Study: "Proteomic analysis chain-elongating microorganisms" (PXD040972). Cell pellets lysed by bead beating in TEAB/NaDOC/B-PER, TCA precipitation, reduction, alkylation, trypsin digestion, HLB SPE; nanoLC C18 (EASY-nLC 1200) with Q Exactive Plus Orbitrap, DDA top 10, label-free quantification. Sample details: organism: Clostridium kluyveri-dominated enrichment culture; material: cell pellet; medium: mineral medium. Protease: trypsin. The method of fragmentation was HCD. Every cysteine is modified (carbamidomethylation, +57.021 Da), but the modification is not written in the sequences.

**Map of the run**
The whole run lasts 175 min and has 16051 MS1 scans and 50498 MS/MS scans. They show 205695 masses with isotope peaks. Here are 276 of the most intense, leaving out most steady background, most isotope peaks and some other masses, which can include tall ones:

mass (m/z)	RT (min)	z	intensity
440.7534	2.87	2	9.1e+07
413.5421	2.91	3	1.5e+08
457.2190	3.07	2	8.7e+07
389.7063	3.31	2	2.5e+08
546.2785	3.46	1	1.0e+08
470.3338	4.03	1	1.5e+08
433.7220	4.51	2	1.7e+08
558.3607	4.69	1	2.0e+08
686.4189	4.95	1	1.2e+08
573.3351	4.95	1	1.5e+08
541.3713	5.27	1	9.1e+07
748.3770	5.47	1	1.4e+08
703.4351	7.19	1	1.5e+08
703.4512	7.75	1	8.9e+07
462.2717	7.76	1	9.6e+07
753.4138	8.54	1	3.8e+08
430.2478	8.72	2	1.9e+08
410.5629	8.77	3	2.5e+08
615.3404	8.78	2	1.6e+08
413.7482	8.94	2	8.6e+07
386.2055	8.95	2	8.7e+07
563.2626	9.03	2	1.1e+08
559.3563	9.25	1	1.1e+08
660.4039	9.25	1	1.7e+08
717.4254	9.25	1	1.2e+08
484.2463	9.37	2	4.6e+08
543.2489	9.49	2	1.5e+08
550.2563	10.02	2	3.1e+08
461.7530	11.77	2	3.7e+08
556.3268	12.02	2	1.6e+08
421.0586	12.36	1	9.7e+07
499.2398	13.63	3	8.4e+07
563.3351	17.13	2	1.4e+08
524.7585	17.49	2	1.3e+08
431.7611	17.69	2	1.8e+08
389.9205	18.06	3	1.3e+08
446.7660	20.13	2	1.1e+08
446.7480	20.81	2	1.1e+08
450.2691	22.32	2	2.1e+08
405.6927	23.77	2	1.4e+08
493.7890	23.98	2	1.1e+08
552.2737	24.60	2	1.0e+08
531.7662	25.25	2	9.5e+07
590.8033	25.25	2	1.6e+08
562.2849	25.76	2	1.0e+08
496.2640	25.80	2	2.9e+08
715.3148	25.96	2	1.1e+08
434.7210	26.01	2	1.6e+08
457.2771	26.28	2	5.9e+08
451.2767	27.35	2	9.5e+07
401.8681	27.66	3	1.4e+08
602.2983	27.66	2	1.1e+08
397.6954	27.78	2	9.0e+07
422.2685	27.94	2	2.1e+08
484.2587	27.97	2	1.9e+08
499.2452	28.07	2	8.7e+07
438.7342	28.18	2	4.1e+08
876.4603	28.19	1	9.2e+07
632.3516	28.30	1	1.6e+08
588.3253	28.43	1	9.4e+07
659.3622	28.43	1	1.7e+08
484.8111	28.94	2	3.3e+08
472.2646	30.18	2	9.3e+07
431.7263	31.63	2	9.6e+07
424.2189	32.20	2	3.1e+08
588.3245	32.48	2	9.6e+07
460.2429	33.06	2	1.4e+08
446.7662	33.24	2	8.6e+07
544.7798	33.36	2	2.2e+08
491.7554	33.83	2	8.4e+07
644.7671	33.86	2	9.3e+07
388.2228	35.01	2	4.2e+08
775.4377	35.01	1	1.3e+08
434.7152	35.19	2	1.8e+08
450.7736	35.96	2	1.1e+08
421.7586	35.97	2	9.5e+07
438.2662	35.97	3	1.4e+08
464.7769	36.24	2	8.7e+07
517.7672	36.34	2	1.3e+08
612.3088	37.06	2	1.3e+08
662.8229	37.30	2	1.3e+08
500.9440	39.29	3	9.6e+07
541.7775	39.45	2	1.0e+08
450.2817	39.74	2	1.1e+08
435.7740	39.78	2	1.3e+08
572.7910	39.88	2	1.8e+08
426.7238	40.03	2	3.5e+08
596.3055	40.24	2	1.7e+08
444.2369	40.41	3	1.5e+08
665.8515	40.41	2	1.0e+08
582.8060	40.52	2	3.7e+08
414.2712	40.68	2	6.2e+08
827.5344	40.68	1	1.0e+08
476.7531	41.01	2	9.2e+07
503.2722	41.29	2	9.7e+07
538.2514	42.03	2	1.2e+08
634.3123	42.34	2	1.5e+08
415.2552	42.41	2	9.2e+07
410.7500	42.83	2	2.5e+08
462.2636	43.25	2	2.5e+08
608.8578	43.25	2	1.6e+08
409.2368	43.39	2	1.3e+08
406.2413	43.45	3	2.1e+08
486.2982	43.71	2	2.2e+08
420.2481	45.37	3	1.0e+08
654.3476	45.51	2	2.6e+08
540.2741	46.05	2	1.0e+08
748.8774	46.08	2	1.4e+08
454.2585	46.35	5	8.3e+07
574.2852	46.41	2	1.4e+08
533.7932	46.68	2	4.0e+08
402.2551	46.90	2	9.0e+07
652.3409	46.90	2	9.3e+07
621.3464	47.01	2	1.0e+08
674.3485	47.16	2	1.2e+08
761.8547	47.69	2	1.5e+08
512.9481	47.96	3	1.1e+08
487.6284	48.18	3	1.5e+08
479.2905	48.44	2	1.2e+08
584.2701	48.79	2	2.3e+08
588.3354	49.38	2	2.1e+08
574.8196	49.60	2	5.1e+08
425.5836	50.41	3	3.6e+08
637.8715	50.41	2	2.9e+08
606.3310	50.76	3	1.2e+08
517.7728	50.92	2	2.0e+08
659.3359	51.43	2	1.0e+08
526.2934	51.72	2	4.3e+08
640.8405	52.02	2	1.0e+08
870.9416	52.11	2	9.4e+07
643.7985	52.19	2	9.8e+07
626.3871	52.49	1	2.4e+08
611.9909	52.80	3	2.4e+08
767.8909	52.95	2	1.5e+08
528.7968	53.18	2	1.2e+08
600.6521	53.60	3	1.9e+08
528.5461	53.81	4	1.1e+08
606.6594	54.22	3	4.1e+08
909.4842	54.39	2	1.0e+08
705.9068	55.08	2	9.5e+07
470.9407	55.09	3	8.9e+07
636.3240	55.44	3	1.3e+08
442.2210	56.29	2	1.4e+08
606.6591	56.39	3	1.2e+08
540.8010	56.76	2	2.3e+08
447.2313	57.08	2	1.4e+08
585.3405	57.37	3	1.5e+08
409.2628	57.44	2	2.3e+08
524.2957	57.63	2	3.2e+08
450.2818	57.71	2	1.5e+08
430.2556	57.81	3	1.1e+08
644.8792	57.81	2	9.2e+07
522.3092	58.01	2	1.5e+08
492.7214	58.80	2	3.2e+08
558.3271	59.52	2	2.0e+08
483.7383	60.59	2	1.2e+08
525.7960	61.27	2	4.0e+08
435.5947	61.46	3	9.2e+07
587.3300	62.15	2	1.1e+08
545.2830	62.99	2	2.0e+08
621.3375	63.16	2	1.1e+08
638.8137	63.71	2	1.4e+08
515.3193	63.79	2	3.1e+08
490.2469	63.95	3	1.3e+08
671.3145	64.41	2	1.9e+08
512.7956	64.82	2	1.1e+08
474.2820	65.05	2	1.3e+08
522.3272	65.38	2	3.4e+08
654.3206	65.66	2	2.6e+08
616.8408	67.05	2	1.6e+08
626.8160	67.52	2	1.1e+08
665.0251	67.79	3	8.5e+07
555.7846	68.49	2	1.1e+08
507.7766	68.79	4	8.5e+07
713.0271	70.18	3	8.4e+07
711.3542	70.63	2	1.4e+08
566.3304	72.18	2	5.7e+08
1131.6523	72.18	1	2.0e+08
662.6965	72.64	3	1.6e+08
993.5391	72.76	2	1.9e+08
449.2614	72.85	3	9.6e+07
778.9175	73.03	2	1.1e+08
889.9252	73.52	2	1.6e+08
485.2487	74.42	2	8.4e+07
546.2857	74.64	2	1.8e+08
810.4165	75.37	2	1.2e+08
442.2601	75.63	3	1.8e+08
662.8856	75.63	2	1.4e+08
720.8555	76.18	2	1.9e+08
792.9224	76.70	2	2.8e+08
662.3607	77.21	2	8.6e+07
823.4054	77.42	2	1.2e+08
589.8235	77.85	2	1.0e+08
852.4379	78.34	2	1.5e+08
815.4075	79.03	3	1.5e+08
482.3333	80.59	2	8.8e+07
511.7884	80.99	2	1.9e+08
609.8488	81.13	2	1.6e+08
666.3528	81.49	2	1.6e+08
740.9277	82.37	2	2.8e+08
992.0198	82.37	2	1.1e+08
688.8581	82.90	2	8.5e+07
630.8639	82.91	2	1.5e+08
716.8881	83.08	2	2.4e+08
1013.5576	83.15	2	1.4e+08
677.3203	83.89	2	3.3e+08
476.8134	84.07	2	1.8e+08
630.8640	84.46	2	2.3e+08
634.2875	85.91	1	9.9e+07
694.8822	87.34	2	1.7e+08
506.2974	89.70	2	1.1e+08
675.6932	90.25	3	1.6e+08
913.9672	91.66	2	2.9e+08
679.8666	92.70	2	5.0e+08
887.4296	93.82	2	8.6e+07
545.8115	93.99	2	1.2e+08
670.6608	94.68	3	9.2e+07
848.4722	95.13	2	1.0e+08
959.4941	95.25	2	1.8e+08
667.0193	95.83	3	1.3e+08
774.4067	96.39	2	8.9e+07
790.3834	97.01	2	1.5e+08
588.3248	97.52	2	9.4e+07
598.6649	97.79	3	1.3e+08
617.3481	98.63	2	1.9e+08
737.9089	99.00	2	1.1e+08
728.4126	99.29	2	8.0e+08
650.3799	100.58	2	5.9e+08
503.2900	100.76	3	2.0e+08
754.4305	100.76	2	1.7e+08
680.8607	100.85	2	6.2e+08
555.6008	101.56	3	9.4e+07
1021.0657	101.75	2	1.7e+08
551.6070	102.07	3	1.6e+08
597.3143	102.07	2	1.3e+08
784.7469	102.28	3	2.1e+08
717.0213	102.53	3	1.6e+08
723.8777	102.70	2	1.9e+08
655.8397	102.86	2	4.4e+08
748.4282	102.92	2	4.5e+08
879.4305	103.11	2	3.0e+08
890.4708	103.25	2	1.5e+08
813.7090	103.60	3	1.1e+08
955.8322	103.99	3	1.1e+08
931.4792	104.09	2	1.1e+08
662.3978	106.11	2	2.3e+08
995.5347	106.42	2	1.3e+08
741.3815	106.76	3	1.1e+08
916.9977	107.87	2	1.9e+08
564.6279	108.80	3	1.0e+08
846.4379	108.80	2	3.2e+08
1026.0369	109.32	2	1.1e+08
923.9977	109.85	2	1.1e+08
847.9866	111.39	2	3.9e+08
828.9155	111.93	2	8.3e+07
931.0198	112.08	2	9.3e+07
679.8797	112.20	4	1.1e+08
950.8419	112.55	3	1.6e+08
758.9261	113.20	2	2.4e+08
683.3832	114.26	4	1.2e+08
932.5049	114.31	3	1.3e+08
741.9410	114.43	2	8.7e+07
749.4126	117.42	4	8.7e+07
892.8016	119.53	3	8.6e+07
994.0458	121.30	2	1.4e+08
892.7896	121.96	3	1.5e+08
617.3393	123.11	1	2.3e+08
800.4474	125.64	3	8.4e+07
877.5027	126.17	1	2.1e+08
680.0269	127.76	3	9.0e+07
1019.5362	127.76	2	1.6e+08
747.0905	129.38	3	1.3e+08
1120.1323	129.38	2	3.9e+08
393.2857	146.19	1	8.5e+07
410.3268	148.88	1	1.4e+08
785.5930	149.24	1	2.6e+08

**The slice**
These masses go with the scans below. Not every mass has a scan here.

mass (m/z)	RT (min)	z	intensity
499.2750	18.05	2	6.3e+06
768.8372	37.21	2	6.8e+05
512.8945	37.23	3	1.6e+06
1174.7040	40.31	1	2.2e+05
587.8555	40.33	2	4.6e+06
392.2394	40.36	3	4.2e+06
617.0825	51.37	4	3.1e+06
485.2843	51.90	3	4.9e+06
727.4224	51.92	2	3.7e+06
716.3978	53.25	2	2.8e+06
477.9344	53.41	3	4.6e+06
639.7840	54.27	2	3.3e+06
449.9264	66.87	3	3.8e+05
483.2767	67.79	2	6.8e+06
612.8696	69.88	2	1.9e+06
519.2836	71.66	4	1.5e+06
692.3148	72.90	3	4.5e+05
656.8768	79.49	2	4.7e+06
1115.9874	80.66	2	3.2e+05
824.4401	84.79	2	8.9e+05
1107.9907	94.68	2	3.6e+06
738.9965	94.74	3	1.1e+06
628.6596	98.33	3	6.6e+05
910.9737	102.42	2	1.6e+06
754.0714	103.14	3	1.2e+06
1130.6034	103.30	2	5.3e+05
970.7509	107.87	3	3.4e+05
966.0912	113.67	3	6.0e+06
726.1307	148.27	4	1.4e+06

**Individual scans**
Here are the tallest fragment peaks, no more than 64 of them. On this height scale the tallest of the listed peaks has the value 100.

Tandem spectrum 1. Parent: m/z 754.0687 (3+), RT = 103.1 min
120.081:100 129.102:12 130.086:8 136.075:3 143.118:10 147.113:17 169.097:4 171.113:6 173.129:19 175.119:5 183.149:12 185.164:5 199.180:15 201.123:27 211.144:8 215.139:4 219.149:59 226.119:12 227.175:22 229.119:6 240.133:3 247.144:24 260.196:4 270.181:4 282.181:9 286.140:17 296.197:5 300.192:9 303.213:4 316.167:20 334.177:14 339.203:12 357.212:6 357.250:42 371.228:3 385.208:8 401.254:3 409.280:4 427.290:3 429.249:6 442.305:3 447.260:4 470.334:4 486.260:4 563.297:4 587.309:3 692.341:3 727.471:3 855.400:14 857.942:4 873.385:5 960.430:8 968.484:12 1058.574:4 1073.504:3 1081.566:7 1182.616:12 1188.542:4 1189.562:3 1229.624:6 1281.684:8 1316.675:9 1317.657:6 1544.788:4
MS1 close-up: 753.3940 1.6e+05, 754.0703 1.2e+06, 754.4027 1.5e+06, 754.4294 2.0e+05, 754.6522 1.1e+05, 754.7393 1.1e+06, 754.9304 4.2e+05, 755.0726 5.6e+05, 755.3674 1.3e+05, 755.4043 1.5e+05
Rank 1: FVSLVGIDLSGNDTDEKIPIK
Certainty: 0.90
Fragment assignments: 120.081 [F immonium], 129.102 [y1-H2O], 130.086 [y1-NH3], 143.118 [int(GI-CO)], 147.113 [y1], 171.113 [int(GI)], 173.129 [int(SL-CO)], 183.149 [int(IP-CO)], 201.123 [int(SL)], 211.144 [int(IP)], 219.149 [a2], 229.119 [int(ID)], 247.144 [b2], 260.196 [y2], 270.181 [int(LVG)], 282.181 [int(VSL-H2O)], 286.140 [int(GID)], 300.192 [int(VSL)], 316.167 [b3-H2O], 334.177 [b3], 357.212 [int(SLVG)], 357.250 [y3], 371.228 [int(EKI)], 385.208 [int(VGID)], 429.249 [b4-H2O], 447.260 [b4], 470.334 [y4], 727.471 [y6], 857.942 [y16++], 1058.574 [y9], 1316.675 [y12], 1317.657 [b13], 1544.788 [y14]

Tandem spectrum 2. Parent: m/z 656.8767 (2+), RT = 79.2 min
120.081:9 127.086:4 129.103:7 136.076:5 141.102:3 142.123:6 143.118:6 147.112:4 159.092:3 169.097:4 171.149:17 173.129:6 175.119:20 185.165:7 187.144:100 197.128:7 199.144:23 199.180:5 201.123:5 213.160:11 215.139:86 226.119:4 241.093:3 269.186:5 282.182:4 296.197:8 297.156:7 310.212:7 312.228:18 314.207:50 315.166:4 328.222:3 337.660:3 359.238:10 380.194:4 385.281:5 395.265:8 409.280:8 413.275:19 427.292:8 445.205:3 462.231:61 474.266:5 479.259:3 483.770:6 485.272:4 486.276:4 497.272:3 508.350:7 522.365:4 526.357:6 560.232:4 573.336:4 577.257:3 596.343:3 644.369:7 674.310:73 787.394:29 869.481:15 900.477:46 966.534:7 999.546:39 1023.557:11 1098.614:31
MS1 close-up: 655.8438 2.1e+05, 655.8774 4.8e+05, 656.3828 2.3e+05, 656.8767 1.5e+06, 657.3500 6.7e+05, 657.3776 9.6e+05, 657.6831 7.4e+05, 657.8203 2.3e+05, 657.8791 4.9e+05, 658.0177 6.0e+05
Rank 1: TIVVILPDSGE[Methyl]R
Certainty: 0.85
Fragment assignments: 171.149 [int(VV-CO)], 175.119 [y1], 185.165 [int(IV-CO)], 187.144 [a2], 197.128 [b2-H2O], 199.144 [int(VV)], 213.160 [int(IV)], 215.139 [b2], 296.197 [b3-H2O], 312.228 [int(IVV)], 314.207 [b3], 337.660 [y6++], 385.281 [a4], 395.265 [b4-H2O], 413.275 [b4], 445.205 [y4-NH3], 462.231 [y4], 508.350 [b5-H2O], 526.357 [b5], 560.232 [y5-NH3], 577.257 [y5], 674.310 [y6], 787.394 [y7], 900.477 [y8], 999.546 [y9], 1098.614 [y10]

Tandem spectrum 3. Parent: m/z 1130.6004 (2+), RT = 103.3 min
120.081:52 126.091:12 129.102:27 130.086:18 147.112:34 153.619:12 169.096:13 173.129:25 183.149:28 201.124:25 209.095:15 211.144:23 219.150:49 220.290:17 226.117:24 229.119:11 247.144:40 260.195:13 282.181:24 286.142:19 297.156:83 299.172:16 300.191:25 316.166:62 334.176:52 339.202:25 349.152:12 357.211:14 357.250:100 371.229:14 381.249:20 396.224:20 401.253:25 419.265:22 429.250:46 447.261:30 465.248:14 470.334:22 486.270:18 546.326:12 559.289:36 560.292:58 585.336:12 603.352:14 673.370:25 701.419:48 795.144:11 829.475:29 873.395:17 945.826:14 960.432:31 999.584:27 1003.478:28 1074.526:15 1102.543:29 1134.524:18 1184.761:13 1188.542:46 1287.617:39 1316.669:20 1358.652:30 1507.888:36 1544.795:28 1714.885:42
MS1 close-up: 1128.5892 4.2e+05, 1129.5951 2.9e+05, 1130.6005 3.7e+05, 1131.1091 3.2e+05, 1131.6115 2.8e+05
Same neutral mass as scan 1, in a different charge state and at about the same time. Recurring here: that scan's b3, b4, y1, y2, y3, y4, y12 and y14.
Rank 1: FVSLVGIDLSGNDTDEKIPIK
Certainty: 0.90
Fragment assignments: 120.081 [F immonium], 129.102 [y1-H2O], 130.086 [y1-NH3], 147.112 [y1], 219.150 [a2], 247.144 [b2], 260.195 [y2], 282.181 [int(VSL-H2O)], 286.142 [int(GID)], 300.191 [int(VSL)], 316.166 [b3-H2O], 334.176 [b3], 357.211 [int(SLVG)], 357.250 [y3], 371.229 [int(EKI)], 419.265 [a4], 429.250 [b4-H2O], 447.261 [b4], 470.334 [y4], 546.326 [b5], 585.336 [b6-H2O], 603.352 [b6], 1316.669 [y12], 1544.795 [y14], 1714.885 [y16]

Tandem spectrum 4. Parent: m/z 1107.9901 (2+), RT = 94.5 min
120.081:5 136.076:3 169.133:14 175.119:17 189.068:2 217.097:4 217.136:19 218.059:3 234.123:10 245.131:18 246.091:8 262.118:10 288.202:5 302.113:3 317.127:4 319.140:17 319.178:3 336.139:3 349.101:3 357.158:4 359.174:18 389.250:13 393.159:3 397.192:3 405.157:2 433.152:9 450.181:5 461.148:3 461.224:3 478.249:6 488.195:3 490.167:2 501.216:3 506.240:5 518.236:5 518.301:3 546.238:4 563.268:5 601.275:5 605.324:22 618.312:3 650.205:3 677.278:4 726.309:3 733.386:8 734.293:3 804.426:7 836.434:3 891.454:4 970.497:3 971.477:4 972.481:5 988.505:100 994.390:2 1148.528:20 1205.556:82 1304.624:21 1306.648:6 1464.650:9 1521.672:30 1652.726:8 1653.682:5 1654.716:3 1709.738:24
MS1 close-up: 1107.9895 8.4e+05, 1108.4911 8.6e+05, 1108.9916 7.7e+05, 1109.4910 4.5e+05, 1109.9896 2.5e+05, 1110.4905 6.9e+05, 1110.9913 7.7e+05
Rank 1: LMNFGMGCVGCPSAQSETLR
Certainty: 0.99
Fragment assignments: 120.081 [F immonium], 175.119 [y1], 189.068 [int(GM)], 217.136 [a2], 218.059 [int(GC)], 234.123 [int(NF-CO)], 245.131 [b2], 246.091 [int(MN)], 262.118 [int(NF)], 288.202 [y2], 317.127 [int(GCV)], 319.140 [int(NFG)], 336.139 [int(FGM)], 349.101 [int(MGC)], 359.174 [b3], 389.250 [y3], 393.159 [int(MNF)], 450.181 [int(MNFG)], 478.249 [a4], 506.240 [b4], 518.301 [y4], 546.238 [b5-NH3], 563.268 [b5], 605.324 [y5], 677.278 [b6-NH3], 733.386 [y6], 734.293 [b7-NH3], 804.426 [y7], 891.454 [y8], 970.497 [y9-H2O], 971.477 [y9-NH3], 972.481 [y9-NH3 iso1], 988.505 [y9], 1148.528 [y10], 1205.556 [y11], 1304.624 [y12], 1464.650 [y13], 1521.672 [y14], 1652.726 [y15], 1709.738 [y16]

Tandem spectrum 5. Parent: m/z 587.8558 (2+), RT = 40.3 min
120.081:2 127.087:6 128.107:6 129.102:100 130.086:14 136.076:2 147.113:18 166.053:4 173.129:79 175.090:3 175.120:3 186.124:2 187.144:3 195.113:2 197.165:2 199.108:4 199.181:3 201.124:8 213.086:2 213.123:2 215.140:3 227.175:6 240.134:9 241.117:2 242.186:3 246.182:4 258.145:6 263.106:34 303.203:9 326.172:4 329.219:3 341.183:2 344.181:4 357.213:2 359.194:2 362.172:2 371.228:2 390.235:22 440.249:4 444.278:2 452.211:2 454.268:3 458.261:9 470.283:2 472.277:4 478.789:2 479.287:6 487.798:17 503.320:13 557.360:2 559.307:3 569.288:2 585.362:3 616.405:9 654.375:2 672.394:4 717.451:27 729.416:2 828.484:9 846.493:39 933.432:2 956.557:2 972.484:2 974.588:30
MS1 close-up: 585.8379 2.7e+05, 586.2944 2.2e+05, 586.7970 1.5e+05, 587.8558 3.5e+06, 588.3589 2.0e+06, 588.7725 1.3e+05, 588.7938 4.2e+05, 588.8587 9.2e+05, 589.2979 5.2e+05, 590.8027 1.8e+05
Rank 1: SIKETIISGVK
Certainty: 0.99
Fragment assignments: 129.102 [y1-H2O], 130.086 [y1-NH3], 147.113 [y1], 173.129 [a2], 187.144 [int(TI-CO)], 199.181 [int(II-CO)], 201.124 [b2], 215.140 [int(TI)], 227.175 [int(II)], 240.134 [int(KE-H2O)], 242.186 [int(IK)], 246.182 [y2], 258.145 [int(KE)], 303.203 [y3], 326.172 [int(ETI-H2O)], 329.219 [b3], 341.183 [int(KET-H2O)], 344.181 [int(ETI)], 357.213 [int(ISGV)], 359.194 [int(KET)], 371.228 [int(IKE)], 390.235 [y4], 440.249 [b4-H2O], 458.261 [b4], 472.277 [int(IKET)], 478.789 [y9-H2O++], 479.287 [y9-NH3++], 487.798 [y9++], 503.320 [y5], 559.307 [b5], 616.405 [y6], 672.394 [b6], 717.451 [y7], 828.484 [y8-H2O], 846.493 [y8], 974.588 [y9]

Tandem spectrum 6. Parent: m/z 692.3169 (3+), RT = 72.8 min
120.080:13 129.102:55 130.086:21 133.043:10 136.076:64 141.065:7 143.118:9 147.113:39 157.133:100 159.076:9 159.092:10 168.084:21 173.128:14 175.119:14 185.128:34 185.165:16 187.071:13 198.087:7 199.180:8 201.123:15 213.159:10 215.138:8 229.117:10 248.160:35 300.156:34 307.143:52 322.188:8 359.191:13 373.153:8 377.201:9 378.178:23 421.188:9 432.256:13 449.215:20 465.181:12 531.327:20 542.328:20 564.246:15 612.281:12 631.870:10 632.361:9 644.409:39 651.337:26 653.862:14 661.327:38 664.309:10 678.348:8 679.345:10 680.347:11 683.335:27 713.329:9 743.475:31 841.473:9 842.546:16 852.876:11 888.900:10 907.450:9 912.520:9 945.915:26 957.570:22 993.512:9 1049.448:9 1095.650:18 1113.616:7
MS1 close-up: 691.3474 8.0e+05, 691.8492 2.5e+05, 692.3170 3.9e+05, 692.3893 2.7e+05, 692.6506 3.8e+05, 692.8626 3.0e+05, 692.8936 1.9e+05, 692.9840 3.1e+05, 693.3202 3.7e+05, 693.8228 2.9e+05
Rank 1: ALDAYVDRDVDETYAACK
Certainty: 0.99
Fragment assignments: 129.102 [y1-H2O], 130.086 [y1-NH3], 133.043 [C(cam) immonium], 136.076 [Y immonium], 147.113 [y1], 157.133 [a2], 185.128 [b2], 300.156 [b3], 307.143 [y2], 378.178 [y3], 449.215 [y4], 612.281 [y5], 664.309 [y11++], 713.329 [y6], 852.876 [y14++], 945.915 [y16++]

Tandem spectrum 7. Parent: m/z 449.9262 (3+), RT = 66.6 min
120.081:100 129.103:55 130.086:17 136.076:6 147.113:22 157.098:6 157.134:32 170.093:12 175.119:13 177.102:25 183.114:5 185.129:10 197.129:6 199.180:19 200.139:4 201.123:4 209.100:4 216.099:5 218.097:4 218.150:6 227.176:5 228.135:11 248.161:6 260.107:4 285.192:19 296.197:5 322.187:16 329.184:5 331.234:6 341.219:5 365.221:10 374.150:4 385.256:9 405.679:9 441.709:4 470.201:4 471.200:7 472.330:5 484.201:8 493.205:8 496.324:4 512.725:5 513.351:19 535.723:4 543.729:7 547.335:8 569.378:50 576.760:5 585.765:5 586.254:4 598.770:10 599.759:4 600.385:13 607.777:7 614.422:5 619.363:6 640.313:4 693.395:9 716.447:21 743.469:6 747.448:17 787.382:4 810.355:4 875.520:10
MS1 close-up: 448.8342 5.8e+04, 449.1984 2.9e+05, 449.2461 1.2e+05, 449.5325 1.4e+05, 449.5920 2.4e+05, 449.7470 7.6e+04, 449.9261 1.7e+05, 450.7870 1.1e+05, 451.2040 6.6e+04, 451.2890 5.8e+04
Rank 1: unassigned

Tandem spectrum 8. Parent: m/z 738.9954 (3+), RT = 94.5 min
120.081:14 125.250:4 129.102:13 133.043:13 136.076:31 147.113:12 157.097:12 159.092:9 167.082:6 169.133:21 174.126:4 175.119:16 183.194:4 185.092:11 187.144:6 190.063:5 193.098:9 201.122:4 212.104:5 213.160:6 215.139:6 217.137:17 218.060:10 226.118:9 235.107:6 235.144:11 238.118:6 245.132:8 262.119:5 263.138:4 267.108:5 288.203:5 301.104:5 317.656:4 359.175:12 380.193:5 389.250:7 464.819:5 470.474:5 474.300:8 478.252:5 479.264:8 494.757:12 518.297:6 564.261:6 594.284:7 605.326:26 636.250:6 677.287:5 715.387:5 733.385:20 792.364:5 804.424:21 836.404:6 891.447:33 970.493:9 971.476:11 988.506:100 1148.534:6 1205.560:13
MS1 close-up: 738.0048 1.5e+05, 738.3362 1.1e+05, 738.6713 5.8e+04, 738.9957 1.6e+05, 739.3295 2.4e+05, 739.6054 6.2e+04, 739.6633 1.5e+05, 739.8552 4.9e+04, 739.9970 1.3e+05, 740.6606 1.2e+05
The same neutral mass as scan 4, at another charge and at about the same time. Recurring here: that scan's y4, y5, y6, y7, y8, y9, y10 and y11.
Rank 1: LMNFGMGCVGCPSAQSETLR
Certainty: 0.99
Fragment assignments: 120.081 [F immonium], 129.102 [int(VG-CO)], 133.043 [C(cam) immonium], 157.097 [int(VG)], 167.082 [int(PS-H2O)], 175.119 [y1], 185.092 [int(PS)], 187.144 [int(TL-CO)], 190.063 [int(GC-CO)], 215.139 [int(TL)], 217.137 [a2], 218.060 [int(GC)], 245.132 [b2], 262.119 [int(NF)], 288.203 [y2], 359.175 [b3], 389.250 [y3], 494.757 [y9++], 518.297 [y4], 594.284 [y11-H2O++], 605.326 [y5], 733.385 [y6], 804.424 [y7], 891.447 [y8], 970.493 [y9-H2O], 971.476 [y9-NH3], 988.506 [y9], 1148.534 [y10], 1205.560 [y11]

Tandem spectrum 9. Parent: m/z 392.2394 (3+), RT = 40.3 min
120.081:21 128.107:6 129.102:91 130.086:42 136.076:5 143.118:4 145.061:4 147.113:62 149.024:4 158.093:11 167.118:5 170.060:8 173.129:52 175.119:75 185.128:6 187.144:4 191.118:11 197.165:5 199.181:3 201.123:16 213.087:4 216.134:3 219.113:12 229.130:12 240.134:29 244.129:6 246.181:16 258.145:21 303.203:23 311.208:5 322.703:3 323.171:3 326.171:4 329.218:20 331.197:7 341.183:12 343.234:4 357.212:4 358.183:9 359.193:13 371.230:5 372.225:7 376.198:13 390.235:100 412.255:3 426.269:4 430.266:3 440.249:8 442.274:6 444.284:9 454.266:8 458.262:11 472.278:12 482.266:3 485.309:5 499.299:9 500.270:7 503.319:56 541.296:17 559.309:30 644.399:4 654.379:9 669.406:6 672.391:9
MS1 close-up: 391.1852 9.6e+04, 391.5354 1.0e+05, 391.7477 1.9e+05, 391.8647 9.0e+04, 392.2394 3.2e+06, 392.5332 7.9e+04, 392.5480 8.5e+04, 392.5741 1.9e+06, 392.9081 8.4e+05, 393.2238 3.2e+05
The same neutral mass as scan 5, at another charge and at about the same time. Shared peaks include that scan's b4, b5, b6, y1, y2, y3, y4 and y5.
Rank 1: SIKETIISGVK
Certainty: 0.99
Fragment assignments: 129.102 [y1-H2O], 130.086 [y1-NH3], 145.061 [int(SG)], 147.113 [y1], 173.129 [a2], 201.123 [b2], 240.134 [int(KE-H2O)], 244.129 [int(SGV)], 246.181 [y2], 258.145 [int(KE)], 303.203 [y3], 311.208 [b3-H2O], 329.218 [b3], 341.183 [int(KET-H2O)], 357.212 [int(ISGV)], 359.193 [int(KET)], 371.230 [int(IKE)], 372.225 [y4-H2O], 390.235 [y4], 430.266 [a4], 440.249 [b4-H2O], 458.262 [b4], 472.278 [int(IKET)], 485.309 [y5-H2O], 503.319 [y5], 541.296 [b5-H2O], 559.309 [b5], 644.399 [a6], 654.379 [b6-H2O], 672.391 [b6]

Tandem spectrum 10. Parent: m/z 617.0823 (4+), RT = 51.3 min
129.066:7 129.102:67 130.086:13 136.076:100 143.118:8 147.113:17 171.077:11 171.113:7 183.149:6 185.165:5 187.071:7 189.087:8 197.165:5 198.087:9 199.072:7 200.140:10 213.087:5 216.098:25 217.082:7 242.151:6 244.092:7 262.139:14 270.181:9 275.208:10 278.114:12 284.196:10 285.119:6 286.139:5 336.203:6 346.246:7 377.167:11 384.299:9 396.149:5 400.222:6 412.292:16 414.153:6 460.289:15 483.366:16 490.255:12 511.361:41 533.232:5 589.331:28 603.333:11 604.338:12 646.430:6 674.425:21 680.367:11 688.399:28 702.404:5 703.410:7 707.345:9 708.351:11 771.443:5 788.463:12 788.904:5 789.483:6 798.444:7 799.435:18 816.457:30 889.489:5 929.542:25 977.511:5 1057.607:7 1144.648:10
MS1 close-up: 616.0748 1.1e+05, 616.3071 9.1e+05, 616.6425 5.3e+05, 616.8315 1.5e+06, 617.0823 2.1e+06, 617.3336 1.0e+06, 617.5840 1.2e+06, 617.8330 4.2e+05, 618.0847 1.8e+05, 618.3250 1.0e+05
Rank 1: KLGIVYNTSETNSQIQVENAKK isolated at M+1
Certainty: 0.99
Fragment assignments: 129.102 [y1-H2O], 130.086 [y1-NH3], 136.076 [Y immonium], 143.118 [int(LG-CO)], 147.113 [y1], 171.077 [int(TS-H2O)], 171.113 [int(LG)], 189.087 [int(TS)], 198.087 [int(NT-H2O)], 199.072 [int(SE-H2O)], 200.140 [int(AK)], 216.098 [int(NT)], 217.082 [int(SE)], 242.151 [int(QI)], 244.092 [int(EN)], 270.181 [int(GIV)], 275.208 [y2], 278.114 [int(YN)], 284.196 [int(LGI)], 346.246 [y3], 384.299 [a4], 400.222 [y7-NH3++], 412.292 [b4], 460.289 [y4], 483.366 [a5], 511.361 [b5], 589.331 [y5], 646.430 [a6], 674.425 [b6], 680.367 [y12++], 688.399 [y6], 771.443 [b7-NH3], 788.463 [b7], 798.444 [y7-H2O], 799.435 [y7-NH3], 816.457 [y7], 929.542 [y8], 1057.607 [y9]

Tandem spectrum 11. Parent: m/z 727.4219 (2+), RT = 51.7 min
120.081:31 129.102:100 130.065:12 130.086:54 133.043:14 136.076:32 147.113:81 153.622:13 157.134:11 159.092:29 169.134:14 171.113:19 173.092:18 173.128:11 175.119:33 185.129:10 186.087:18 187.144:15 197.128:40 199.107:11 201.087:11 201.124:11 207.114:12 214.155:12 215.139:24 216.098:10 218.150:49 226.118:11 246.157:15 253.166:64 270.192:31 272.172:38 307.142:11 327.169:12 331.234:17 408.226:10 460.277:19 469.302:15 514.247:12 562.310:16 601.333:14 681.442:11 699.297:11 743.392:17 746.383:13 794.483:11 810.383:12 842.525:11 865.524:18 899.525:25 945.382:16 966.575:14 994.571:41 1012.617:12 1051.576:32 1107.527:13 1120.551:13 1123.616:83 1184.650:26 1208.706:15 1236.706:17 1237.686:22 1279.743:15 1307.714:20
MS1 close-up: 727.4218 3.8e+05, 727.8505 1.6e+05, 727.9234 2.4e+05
Rank 1: IRPVLTNAEELAK
Certainty: 0.99
Fragment assignments: 129.102 [y1-H2O], 130.086 [y1-NH3], 147.113 [y1], 201.124 [y2-NH3], 218.150 [y2], 253.166 [b2-NH3], 270.192 [b2], 331.234 [y3], 460.277 [y4], 562.310 [b10++], 794.483 [b7], 865.524 [b8], 966.575 [a9], 994.571 [b9], 1123.616 [b10], 1184.650 [y11], 1208.706 [a11], 1236.706 [b11]

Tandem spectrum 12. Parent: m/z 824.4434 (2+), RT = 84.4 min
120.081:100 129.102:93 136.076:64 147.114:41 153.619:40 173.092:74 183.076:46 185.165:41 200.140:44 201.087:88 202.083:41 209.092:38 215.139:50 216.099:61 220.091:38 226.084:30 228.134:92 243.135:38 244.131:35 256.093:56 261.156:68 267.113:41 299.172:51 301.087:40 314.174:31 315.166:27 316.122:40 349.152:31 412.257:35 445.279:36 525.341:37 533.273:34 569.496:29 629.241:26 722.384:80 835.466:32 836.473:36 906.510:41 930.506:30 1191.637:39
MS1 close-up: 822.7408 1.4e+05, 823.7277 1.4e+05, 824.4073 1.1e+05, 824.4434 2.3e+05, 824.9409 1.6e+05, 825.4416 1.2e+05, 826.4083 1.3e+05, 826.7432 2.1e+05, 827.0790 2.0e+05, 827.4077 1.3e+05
Rank 1: EAINSNLAIYNAINK
Certainty: 0.90
Fragment assignments: 129.102 [y1-H2O], 136.076 [Y immonium], 147.114 [y1], 173.092 [a2], 183.076 [b2-H2O], 201.087 [b2], 244.131 [y2-NH3], 261.156 [y2], 299.172 [int(AIN)], 314.174 [b3], 315.166 [int(INS)], 349.152 [int(YNA)], 412.257 [int(NLAI)], 445.279 [y4], 722.384 [y6], 835.466 [y7], 906.510 [y8]

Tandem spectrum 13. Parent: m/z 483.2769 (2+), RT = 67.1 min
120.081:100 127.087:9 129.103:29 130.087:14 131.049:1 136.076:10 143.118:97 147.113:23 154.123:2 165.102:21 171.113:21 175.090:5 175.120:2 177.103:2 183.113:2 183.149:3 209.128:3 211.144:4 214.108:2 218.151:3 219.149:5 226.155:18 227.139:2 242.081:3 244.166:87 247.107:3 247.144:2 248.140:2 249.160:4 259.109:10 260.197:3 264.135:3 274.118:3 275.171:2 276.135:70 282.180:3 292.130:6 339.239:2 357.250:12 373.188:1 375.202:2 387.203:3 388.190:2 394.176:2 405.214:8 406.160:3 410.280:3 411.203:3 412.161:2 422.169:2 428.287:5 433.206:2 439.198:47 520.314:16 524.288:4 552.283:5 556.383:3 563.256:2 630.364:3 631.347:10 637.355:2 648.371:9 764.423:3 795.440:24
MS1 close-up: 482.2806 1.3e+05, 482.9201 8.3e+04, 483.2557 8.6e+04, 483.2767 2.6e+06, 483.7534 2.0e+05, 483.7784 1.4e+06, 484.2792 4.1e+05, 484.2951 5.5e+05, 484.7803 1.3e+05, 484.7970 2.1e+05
Rank 1: AVFQYLPK
Certainty: 0.99
Fragment assignments: 120.081 [F immonium], 129.103 [y1-H2O], 130.087 [y1-NH3], 136.076 [Y immonium], 143.118 [a2], 147.113 [y1], 171.113 [b2], 183.149 [int(LP-CO)], 211.144 [int(LP)], 219.149 [int(VF-CO)], 226.155 [y2-H2O], 227.139 [y2-NH3], 244.166 [y2], 247.144 [int(VF)], 248.140 [int(FQ-CO)], 264.135 [int(QY-CO)], 276.135 [int(FQ)], 292.130 [int(QY)], 339.239 [y3-H2O], 357.250 [y3], 375.202 [int(VFQ)], 405.214 [int(QYL)], 439.198 [int(FQY)], 520.314 [y4], 552.283 [int(FQYL)], 631.347 [y5-NH3], 648.371 [y5], 795.440 [y6]

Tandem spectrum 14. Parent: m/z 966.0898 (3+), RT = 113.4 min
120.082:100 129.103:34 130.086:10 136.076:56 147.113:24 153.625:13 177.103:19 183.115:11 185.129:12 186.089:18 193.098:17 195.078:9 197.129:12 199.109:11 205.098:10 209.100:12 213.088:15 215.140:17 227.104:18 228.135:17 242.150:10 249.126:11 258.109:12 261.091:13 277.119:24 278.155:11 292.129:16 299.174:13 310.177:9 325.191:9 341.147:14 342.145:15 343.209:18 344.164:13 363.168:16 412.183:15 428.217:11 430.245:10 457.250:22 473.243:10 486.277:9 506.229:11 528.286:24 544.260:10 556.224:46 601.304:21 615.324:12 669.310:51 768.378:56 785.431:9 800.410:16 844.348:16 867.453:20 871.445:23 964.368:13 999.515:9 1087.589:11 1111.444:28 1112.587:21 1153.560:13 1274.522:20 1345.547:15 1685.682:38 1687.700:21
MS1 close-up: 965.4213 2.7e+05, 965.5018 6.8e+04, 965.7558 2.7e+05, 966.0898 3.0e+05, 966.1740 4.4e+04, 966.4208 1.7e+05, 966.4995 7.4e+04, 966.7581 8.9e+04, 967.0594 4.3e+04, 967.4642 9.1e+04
Rank 1: AGFETLVEAGYAPENAYFECMHEMK isolated at M+2
Certainty: 0.90
Fragment assignments: 120.082 [F immonium], 129.103 [y1-H2O], 130.086 [y1-NH3], 136.076 [Y immonium], 147.113 [y1], 258.109 [int(EAG)], 278.155 [y2], 292.129 [int(AGY)], 341.147 [int(PEN)], 363.168 [int(AGYA)], 412.183 [int(APEN)], 506.229 [b5], 544.260 [y4], 556.224 [y8++], 601.304 [b6-H2O], 964.368 [y7], 1111.444 [y8], 1274.522 [y9], 1345.547 [y10], 1685.682 [y13]

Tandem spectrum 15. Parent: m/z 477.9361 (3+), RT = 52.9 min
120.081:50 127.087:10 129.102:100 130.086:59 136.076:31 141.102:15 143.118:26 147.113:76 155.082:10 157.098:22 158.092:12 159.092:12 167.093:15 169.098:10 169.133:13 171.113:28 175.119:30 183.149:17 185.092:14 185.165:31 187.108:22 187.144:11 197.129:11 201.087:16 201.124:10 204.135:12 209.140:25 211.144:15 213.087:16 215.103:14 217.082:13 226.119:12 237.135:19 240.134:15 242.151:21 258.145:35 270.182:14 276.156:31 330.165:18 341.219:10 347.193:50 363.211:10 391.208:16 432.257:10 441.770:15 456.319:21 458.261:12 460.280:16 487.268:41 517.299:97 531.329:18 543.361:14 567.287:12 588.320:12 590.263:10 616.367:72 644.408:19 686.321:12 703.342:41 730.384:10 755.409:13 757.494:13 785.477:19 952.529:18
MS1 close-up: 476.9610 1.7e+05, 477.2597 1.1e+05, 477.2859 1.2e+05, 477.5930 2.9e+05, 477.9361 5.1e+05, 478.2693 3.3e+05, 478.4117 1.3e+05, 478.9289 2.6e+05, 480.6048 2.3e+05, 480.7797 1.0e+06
Rank 1: MNKSELIVGIAEK
Certainty: 0.99
Fragment assignments: 129.102 [y1-H2O], 130.086 [y1-NH3], 147.113 [y1], 242.151 [int(GIA)], 258.145 [y2-H2O], 270.182 [int(IVG)], 276.156 [y2], 330.165 [y3-NH3], 341.219 [int(VGIA)], 347.193 [y3], 458.261 [int(KSEL)], 460.280 [y4], 517.299 [y5], 590.263 [b5], 616.367 [y6], 686.321 [b6-NH3], 703.342 [b6]

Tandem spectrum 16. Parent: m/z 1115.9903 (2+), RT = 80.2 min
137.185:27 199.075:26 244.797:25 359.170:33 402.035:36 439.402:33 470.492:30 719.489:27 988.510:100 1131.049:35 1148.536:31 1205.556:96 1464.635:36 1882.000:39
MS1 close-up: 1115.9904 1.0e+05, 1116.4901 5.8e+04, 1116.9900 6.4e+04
Compared with scan 4, this peptide measures about 16.00 Da heavier. Recurring here: scan 4's b3, y9, y10, y11 and y13.
Rank 1: LMNFGM[Oxidation]GCVGCPSAQSETLR
Certainty: 0.80
Could also be: LM[Oxidation]NFGMGCVGCPSAQSETLR 0.10
Fragment assignments (top candidate): 359.170 [b3], 988.510 [y9], 1148.536 [y10], 1205.556 [y11], 1464.635 [y13]

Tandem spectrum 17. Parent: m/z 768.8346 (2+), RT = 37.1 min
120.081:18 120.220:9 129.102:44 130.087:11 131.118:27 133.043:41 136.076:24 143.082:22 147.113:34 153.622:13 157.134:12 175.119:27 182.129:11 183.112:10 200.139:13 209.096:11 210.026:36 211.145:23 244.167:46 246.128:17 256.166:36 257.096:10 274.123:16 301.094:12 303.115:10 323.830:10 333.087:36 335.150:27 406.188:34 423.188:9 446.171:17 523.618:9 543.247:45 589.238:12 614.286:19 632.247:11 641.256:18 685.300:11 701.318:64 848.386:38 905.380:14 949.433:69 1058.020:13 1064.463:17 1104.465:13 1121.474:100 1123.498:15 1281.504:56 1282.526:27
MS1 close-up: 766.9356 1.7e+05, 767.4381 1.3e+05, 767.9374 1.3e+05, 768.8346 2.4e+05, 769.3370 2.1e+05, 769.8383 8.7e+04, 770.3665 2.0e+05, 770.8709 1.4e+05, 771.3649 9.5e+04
Rank 1: AALCGDTFSAHACR
Certainty: 0.99
Fragment assignments: 120.081 [F immonium], 133.043 [C(cam) immonium], 143.082 [b2], 175.119 [y1], 246.128 [int(LC-CO)], 256.166 [b3], 274.123 [int(LC)], 333.087 [int(CGD)], 335.150 [y2], 406.188 [y3], 446.171 [int(LCGD)], 543.247 [y4], 614.286 [y5], 632.247 [y11-H2O++], 641.256 [y11++], 701.318 [y6], 848.386 [y7], 905.380 [b9-H2O], 949.433 [y8], 1064.463 [y9], 1104.465 [y10-NH3], 1121.474 [y10], 1281.504 [y11]

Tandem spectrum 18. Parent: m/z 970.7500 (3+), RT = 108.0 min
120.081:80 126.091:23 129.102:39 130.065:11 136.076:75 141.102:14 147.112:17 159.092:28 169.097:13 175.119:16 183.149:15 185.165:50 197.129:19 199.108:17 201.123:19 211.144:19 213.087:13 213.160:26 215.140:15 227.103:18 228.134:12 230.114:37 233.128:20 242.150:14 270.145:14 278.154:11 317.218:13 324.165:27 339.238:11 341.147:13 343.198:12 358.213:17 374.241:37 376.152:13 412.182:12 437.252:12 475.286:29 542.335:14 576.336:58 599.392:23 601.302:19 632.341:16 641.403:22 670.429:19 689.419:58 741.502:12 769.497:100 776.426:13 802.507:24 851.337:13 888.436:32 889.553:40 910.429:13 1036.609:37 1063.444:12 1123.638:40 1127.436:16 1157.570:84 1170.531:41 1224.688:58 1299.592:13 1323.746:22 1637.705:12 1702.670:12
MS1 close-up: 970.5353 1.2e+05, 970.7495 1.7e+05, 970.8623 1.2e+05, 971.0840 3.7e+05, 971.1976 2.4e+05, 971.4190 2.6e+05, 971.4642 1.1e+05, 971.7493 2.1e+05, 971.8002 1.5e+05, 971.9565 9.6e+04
Rank 1: AGFETLVEAGYAPENAYFECM[Oxidation]HEMK
Certainty: 0.55
Fragment assignments: 120.081 [F immonium], 129.102 [y1-H2O], 136.076 [Y immonium], 147.112 [y1], 278.154 [y2], 601.302 [b6-H2O], 851.337 [y6], 1127.436 [y8]

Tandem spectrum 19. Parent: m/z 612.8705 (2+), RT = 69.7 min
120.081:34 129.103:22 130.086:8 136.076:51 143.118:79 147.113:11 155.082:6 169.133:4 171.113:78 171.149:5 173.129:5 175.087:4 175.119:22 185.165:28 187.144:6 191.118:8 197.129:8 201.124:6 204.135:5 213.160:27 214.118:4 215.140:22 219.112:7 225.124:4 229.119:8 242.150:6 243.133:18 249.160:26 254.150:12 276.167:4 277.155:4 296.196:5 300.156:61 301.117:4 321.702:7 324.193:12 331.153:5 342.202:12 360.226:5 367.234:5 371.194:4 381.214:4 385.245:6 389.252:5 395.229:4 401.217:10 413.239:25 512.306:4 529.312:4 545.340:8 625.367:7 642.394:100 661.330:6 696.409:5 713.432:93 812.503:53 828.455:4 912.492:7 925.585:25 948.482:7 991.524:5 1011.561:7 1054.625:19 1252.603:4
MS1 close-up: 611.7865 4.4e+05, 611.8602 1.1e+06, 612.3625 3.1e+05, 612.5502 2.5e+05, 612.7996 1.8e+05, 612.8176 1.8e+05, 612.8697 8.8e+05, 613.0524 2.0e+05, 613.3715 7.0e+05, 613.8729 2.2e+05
Rank 1: AVELVAPGVITR
Certainty: 0.99
Fragment assignments: 143.118 [a2], 155.082 [int(PG)], 171.113 [b2], 175.119 [y1], 185.165 [int(LV-CO)], 187.144 [int(IT-CO)], 197.129 [int(IT-H2O)], 201.124 [int(VE-CO)], 213.160 [int(LV)], 215.140 [int(IT)], 225.124 [int(EL-H2O)], 229.119 [int(VE)], 243.133 [int(EL)], 254.150 [int(PGV)], 276.167 [y2], 300.156 [b3], 321.702 [y6++], 324.193 [int(VEL-H2O)], 342.202 [int(VEL)], 367.234 [int(PGVI)], 385.245 [a4], 389.252 [y3], 395.229 [b4-H2O], 413.239 [b4], 512.306 [b5], 545.340 [y5], 625.367 [y6-NH3], 642.394 [y6], 696.409 [y7-NH3], 713.432 [y7], 812.503 [y8], 925.585 [y9], 1054.625 [y10]

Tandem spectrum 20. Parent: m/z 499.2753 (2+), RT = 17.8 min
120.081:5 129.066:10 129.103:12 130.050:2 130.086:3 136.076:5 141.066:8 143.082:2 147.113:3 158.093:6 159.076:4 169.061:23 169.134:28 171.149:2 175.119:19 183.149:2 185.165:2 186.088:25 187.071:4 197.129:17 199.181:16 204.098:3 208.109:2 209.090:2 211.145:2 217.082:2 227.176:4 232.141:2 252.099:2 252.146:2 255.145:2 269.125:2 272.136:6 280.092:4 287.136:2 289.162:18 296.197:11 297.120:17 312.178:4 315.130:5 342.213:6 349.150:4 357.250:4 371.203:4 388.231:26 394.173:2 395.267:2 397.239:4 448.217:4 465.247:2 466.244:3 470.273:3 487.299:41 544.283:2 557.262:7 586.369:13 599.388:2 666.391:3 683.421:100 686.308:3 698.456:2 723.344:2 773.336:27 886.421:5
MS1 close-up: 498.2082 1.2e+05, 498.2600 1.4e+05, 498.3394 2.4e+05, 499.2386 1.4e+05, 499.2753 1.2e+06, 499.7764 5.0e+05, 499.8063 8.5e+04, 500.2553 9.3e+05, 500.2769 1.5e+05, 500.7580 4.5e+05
Rank 1: EGQPVVVGGR
Certainty: 0.99
Fragment assignments: 158.093 [y1-NH3], 159.076 [a2], 169.061 [b2-H2O], 169.134 [int(PV-CO)], 175.119 [y1], 186.088 [int(GQ)], 187.071 [b2], 197.129 [int(PV)], 232.141 [y2], 272.136 [y3-NH3], 287.136 [a3], 289.162 [y3], 296.197 [int(PVV)], 297.120 [b3-H2O], 315.130 [b3], 342.213 [y7++], 371.203 [y4-NH3], 388.231 [y4], 394.173 [b4-H2O], 395.267 [int(PVVV)], 470.273 [y5-NH3], 487.299 [y5], 586.369 [y6], 666.391 [y7-NH3], 683.421 [y7]

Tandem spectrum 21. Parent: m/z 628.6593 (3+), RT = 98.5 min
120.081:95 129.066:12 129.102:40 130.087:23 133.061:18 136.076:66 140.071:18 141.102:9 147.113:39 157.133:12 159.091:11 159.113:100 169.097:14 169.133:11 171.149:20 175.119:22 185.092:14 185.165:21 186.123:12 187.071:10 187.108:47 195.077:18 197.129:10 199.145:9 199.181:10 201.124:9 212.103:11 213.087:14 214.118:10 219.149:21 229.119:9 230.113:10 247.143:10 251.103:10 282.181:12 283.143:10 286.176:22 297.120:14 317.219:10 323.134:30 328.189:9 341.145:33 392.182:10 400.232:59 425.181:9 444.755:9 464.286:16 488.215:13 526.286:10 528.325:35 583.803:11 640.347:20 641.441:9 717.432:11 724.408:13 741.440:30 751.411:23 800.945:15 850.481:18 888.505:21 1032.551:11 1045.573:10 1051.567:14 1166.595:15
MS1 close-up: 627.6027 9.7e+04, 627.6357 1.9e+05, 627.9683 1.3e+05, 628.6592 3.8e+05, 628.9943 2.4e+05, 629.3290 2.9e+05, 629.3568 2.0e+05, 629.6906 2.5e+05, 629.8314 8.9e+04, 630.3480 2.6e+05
Rank 1: ETQFVLDYFNVKPQR
Certainty: 0.99
Fragment assignments: 120.081 [F immonium], 136.076 [Y immonium], 175.119 [y1], 213.087 [b2-H2O], 328.189 [int(VLD)], 341.145 [b3-H2O], 392.182 [int(LDY)], 400.232 [y3], 425.181 [int(YFN)], 444.755 [y7++], 488.215 [b4-H2O], 526.286 [y8++], 528.325 [y4], 583.803 [y9++], 640.347 [y10++], 724.408 [y6-NH3], 741.440 [y6], 888.505 [y7], 1051.567 [y8], 1166.595 [y9]

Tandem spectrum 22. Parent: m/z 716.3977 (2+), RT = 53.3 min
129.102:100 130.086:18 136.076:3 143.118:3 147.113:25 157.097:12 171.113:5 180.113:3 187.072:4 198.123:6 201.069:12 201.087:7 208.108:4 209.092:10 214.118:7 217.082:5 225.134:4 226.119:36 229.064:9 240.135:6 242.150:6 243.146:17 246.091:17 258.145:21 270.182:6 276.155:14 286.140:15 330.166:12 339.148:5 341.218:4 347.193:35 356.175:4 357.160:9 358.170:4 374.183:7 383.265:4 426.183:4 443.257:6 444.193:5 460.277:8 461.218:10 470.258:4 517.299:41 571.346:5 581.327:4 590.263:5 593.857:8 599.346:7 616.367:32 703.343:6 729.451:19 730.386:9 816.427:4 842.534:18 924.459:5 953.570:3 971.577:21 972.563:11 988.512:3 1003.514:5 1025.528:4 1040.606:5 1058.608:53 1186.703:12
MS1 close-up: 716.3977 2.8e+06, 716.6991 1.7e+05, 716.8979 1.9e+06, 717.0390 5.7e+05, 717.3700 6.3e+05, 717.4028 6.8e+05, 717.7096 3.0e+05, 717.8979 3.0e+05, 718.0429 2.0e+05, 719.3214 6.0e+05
Same neutral mass as scan 15, in a different charge state and at about the same time. The peaks in common include scan 15's b5, b6, y1, y2, y3, y4, y5 and y6.
Rank 1: MNKSELIVGIAEK
Certainty: 0.99
Fragment assignments: 129.102 [y1-H2O], 130.086 [y1-NH3], 143.118 [int(GI-CO)], 147.113 [y1], 157.097 [int(VG)], 171.113 [int(GI)], 201.087 [int(AE)], 217.082 [int(SE)], 229.064 [b2-NH3], 242.150 [int(GIA)], 243.146 [int(NK)], 246.091 [b2], 258.145 [y2-H2O], 270.182 [int(IVG)], 276.155 [y2], 330.166 [y3-NH3], 341.218 [int(VGIA)], 347.193 [y3], 356.175 [b3-H2O], 357.160 [b3-NH3], 374.183 [b3], 383.265 [int(LIVG)], 444.193 [b4-NH3], 460.277 [y4], 461.218 [b4], 517.299 [y5], 590.263 [b5], 593.857 [y11++], 616.367 [y6], 703.343 [b6], 729.451 [y7], 816.427 [b7], 842.534 [y8], 953.570 [y9-H2O], 971.577 [y9], 1040.606 [y10-H2O], 1058.608 [y10], 1186.703 [y11]

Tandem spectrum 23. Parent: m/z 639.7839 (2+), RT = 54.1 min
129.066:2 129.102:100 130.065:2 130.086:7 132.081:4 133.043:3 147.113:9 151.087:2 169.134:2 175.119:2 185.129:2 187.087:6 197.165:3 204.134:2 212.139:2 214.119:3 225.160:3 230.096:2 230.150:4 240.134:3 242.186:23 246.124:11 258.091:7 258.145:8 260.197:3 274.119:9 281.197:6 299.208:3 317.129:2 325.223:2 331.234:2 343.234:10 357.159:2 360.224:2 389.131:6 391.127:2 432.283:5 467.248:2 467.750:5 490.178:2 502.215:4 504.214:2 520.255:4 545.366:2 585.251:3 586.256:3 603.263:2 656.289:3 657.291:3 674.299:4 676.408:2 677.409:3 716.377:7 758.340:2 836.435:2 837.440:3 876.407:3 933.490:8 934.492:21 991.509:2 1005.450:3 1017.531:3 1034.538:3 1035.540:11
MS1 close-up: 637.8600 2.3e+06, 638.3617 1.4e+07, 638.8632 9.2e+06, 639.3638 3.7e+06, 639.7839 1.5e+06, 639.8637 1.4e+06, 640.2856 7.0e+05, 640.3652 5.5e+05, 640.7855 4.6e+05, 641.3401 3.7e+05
Rank 1: SWECPVCGVGK
Certainty: 0.90
Fragment assignments: 129.102 [y1-H2O], 130.086 [y1-NH3], 133.043 [C(cam) immonium], 147.113 [y1], 204.134 [y2], 246.124 [a2], 274.119 [b2], 360.224 [y4], 520.255 [y5], 716.377 [y7], 876.407 [y8], 1005.450 [y9]
Likely co-fragmented peptide: IKTPCMLTAIK (2+, m/z 638.36): 242.186 [b2], 260.197 [y2], 331.234 [y3], 343.234 [b3], 432.283 [y4], 545.366 [y5], 676.408 [y6], 836.435 [y7], 933.490 [y8], 1034.538 [y9]

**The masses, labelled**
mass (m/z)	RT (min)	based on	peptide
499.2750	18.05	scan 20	EGQPVVVGGR
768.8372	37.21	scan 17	AALCGDTFSAHACR
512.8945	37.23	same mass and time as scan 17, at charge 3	AALCGDTFSAHACR
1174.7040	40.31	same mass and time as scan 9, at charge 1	SIKETIISGVK
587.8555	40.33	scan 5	SIKETIISGVK
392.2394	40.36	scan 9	SIKETIISGVK
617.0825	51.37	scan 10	KLGIVYNTSETNSQIQVENAKK isolated at M+1
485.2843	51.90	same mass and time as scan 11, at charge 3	IRPVLTNAEELAK
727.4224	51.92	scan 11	IRPVLTNAEELAK
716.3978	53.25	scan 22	MNKSELIVGIAEK
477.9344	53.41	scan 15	MNKSELIVGIAEK
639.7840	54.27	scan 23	SWECPVCGVGK
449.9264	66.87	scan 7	unassigned
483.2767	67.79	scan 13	AVFQYLPK
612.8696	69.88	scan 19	AVELVAPGVITR
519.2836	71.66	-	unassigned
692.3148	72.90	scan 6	ALDAYVDRDVDETYAACK
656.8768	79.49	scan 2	TIVVILPDSGE[Methyl]R
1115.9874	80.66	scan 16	LMNFGM[Oxidation]GCVGCPSAQSETLR (site uncertain)
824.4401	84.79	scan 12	EAINSNLAIYNAINK
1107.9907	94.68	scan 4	LMNFGMGCVGCPSAQSETLR
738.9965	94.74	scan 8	LMNFGMGCVGCPSAQSETLR
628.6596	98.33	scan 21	ETQFVLDYFNVKPQR
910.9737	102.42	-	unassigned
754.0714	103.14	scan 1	FVSLVGIDLSGNDTDEKIPIK
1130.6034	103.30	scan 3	FVSLVGIDLSGNDTDEKIPIK
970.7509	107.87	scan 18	AGFETLVEAGYAPENAYFECM[Oxidation]HEMK (uncertain)
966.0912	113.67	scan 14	AGFETLVEAGYAPENAYFECMHEMK isolated at M+2
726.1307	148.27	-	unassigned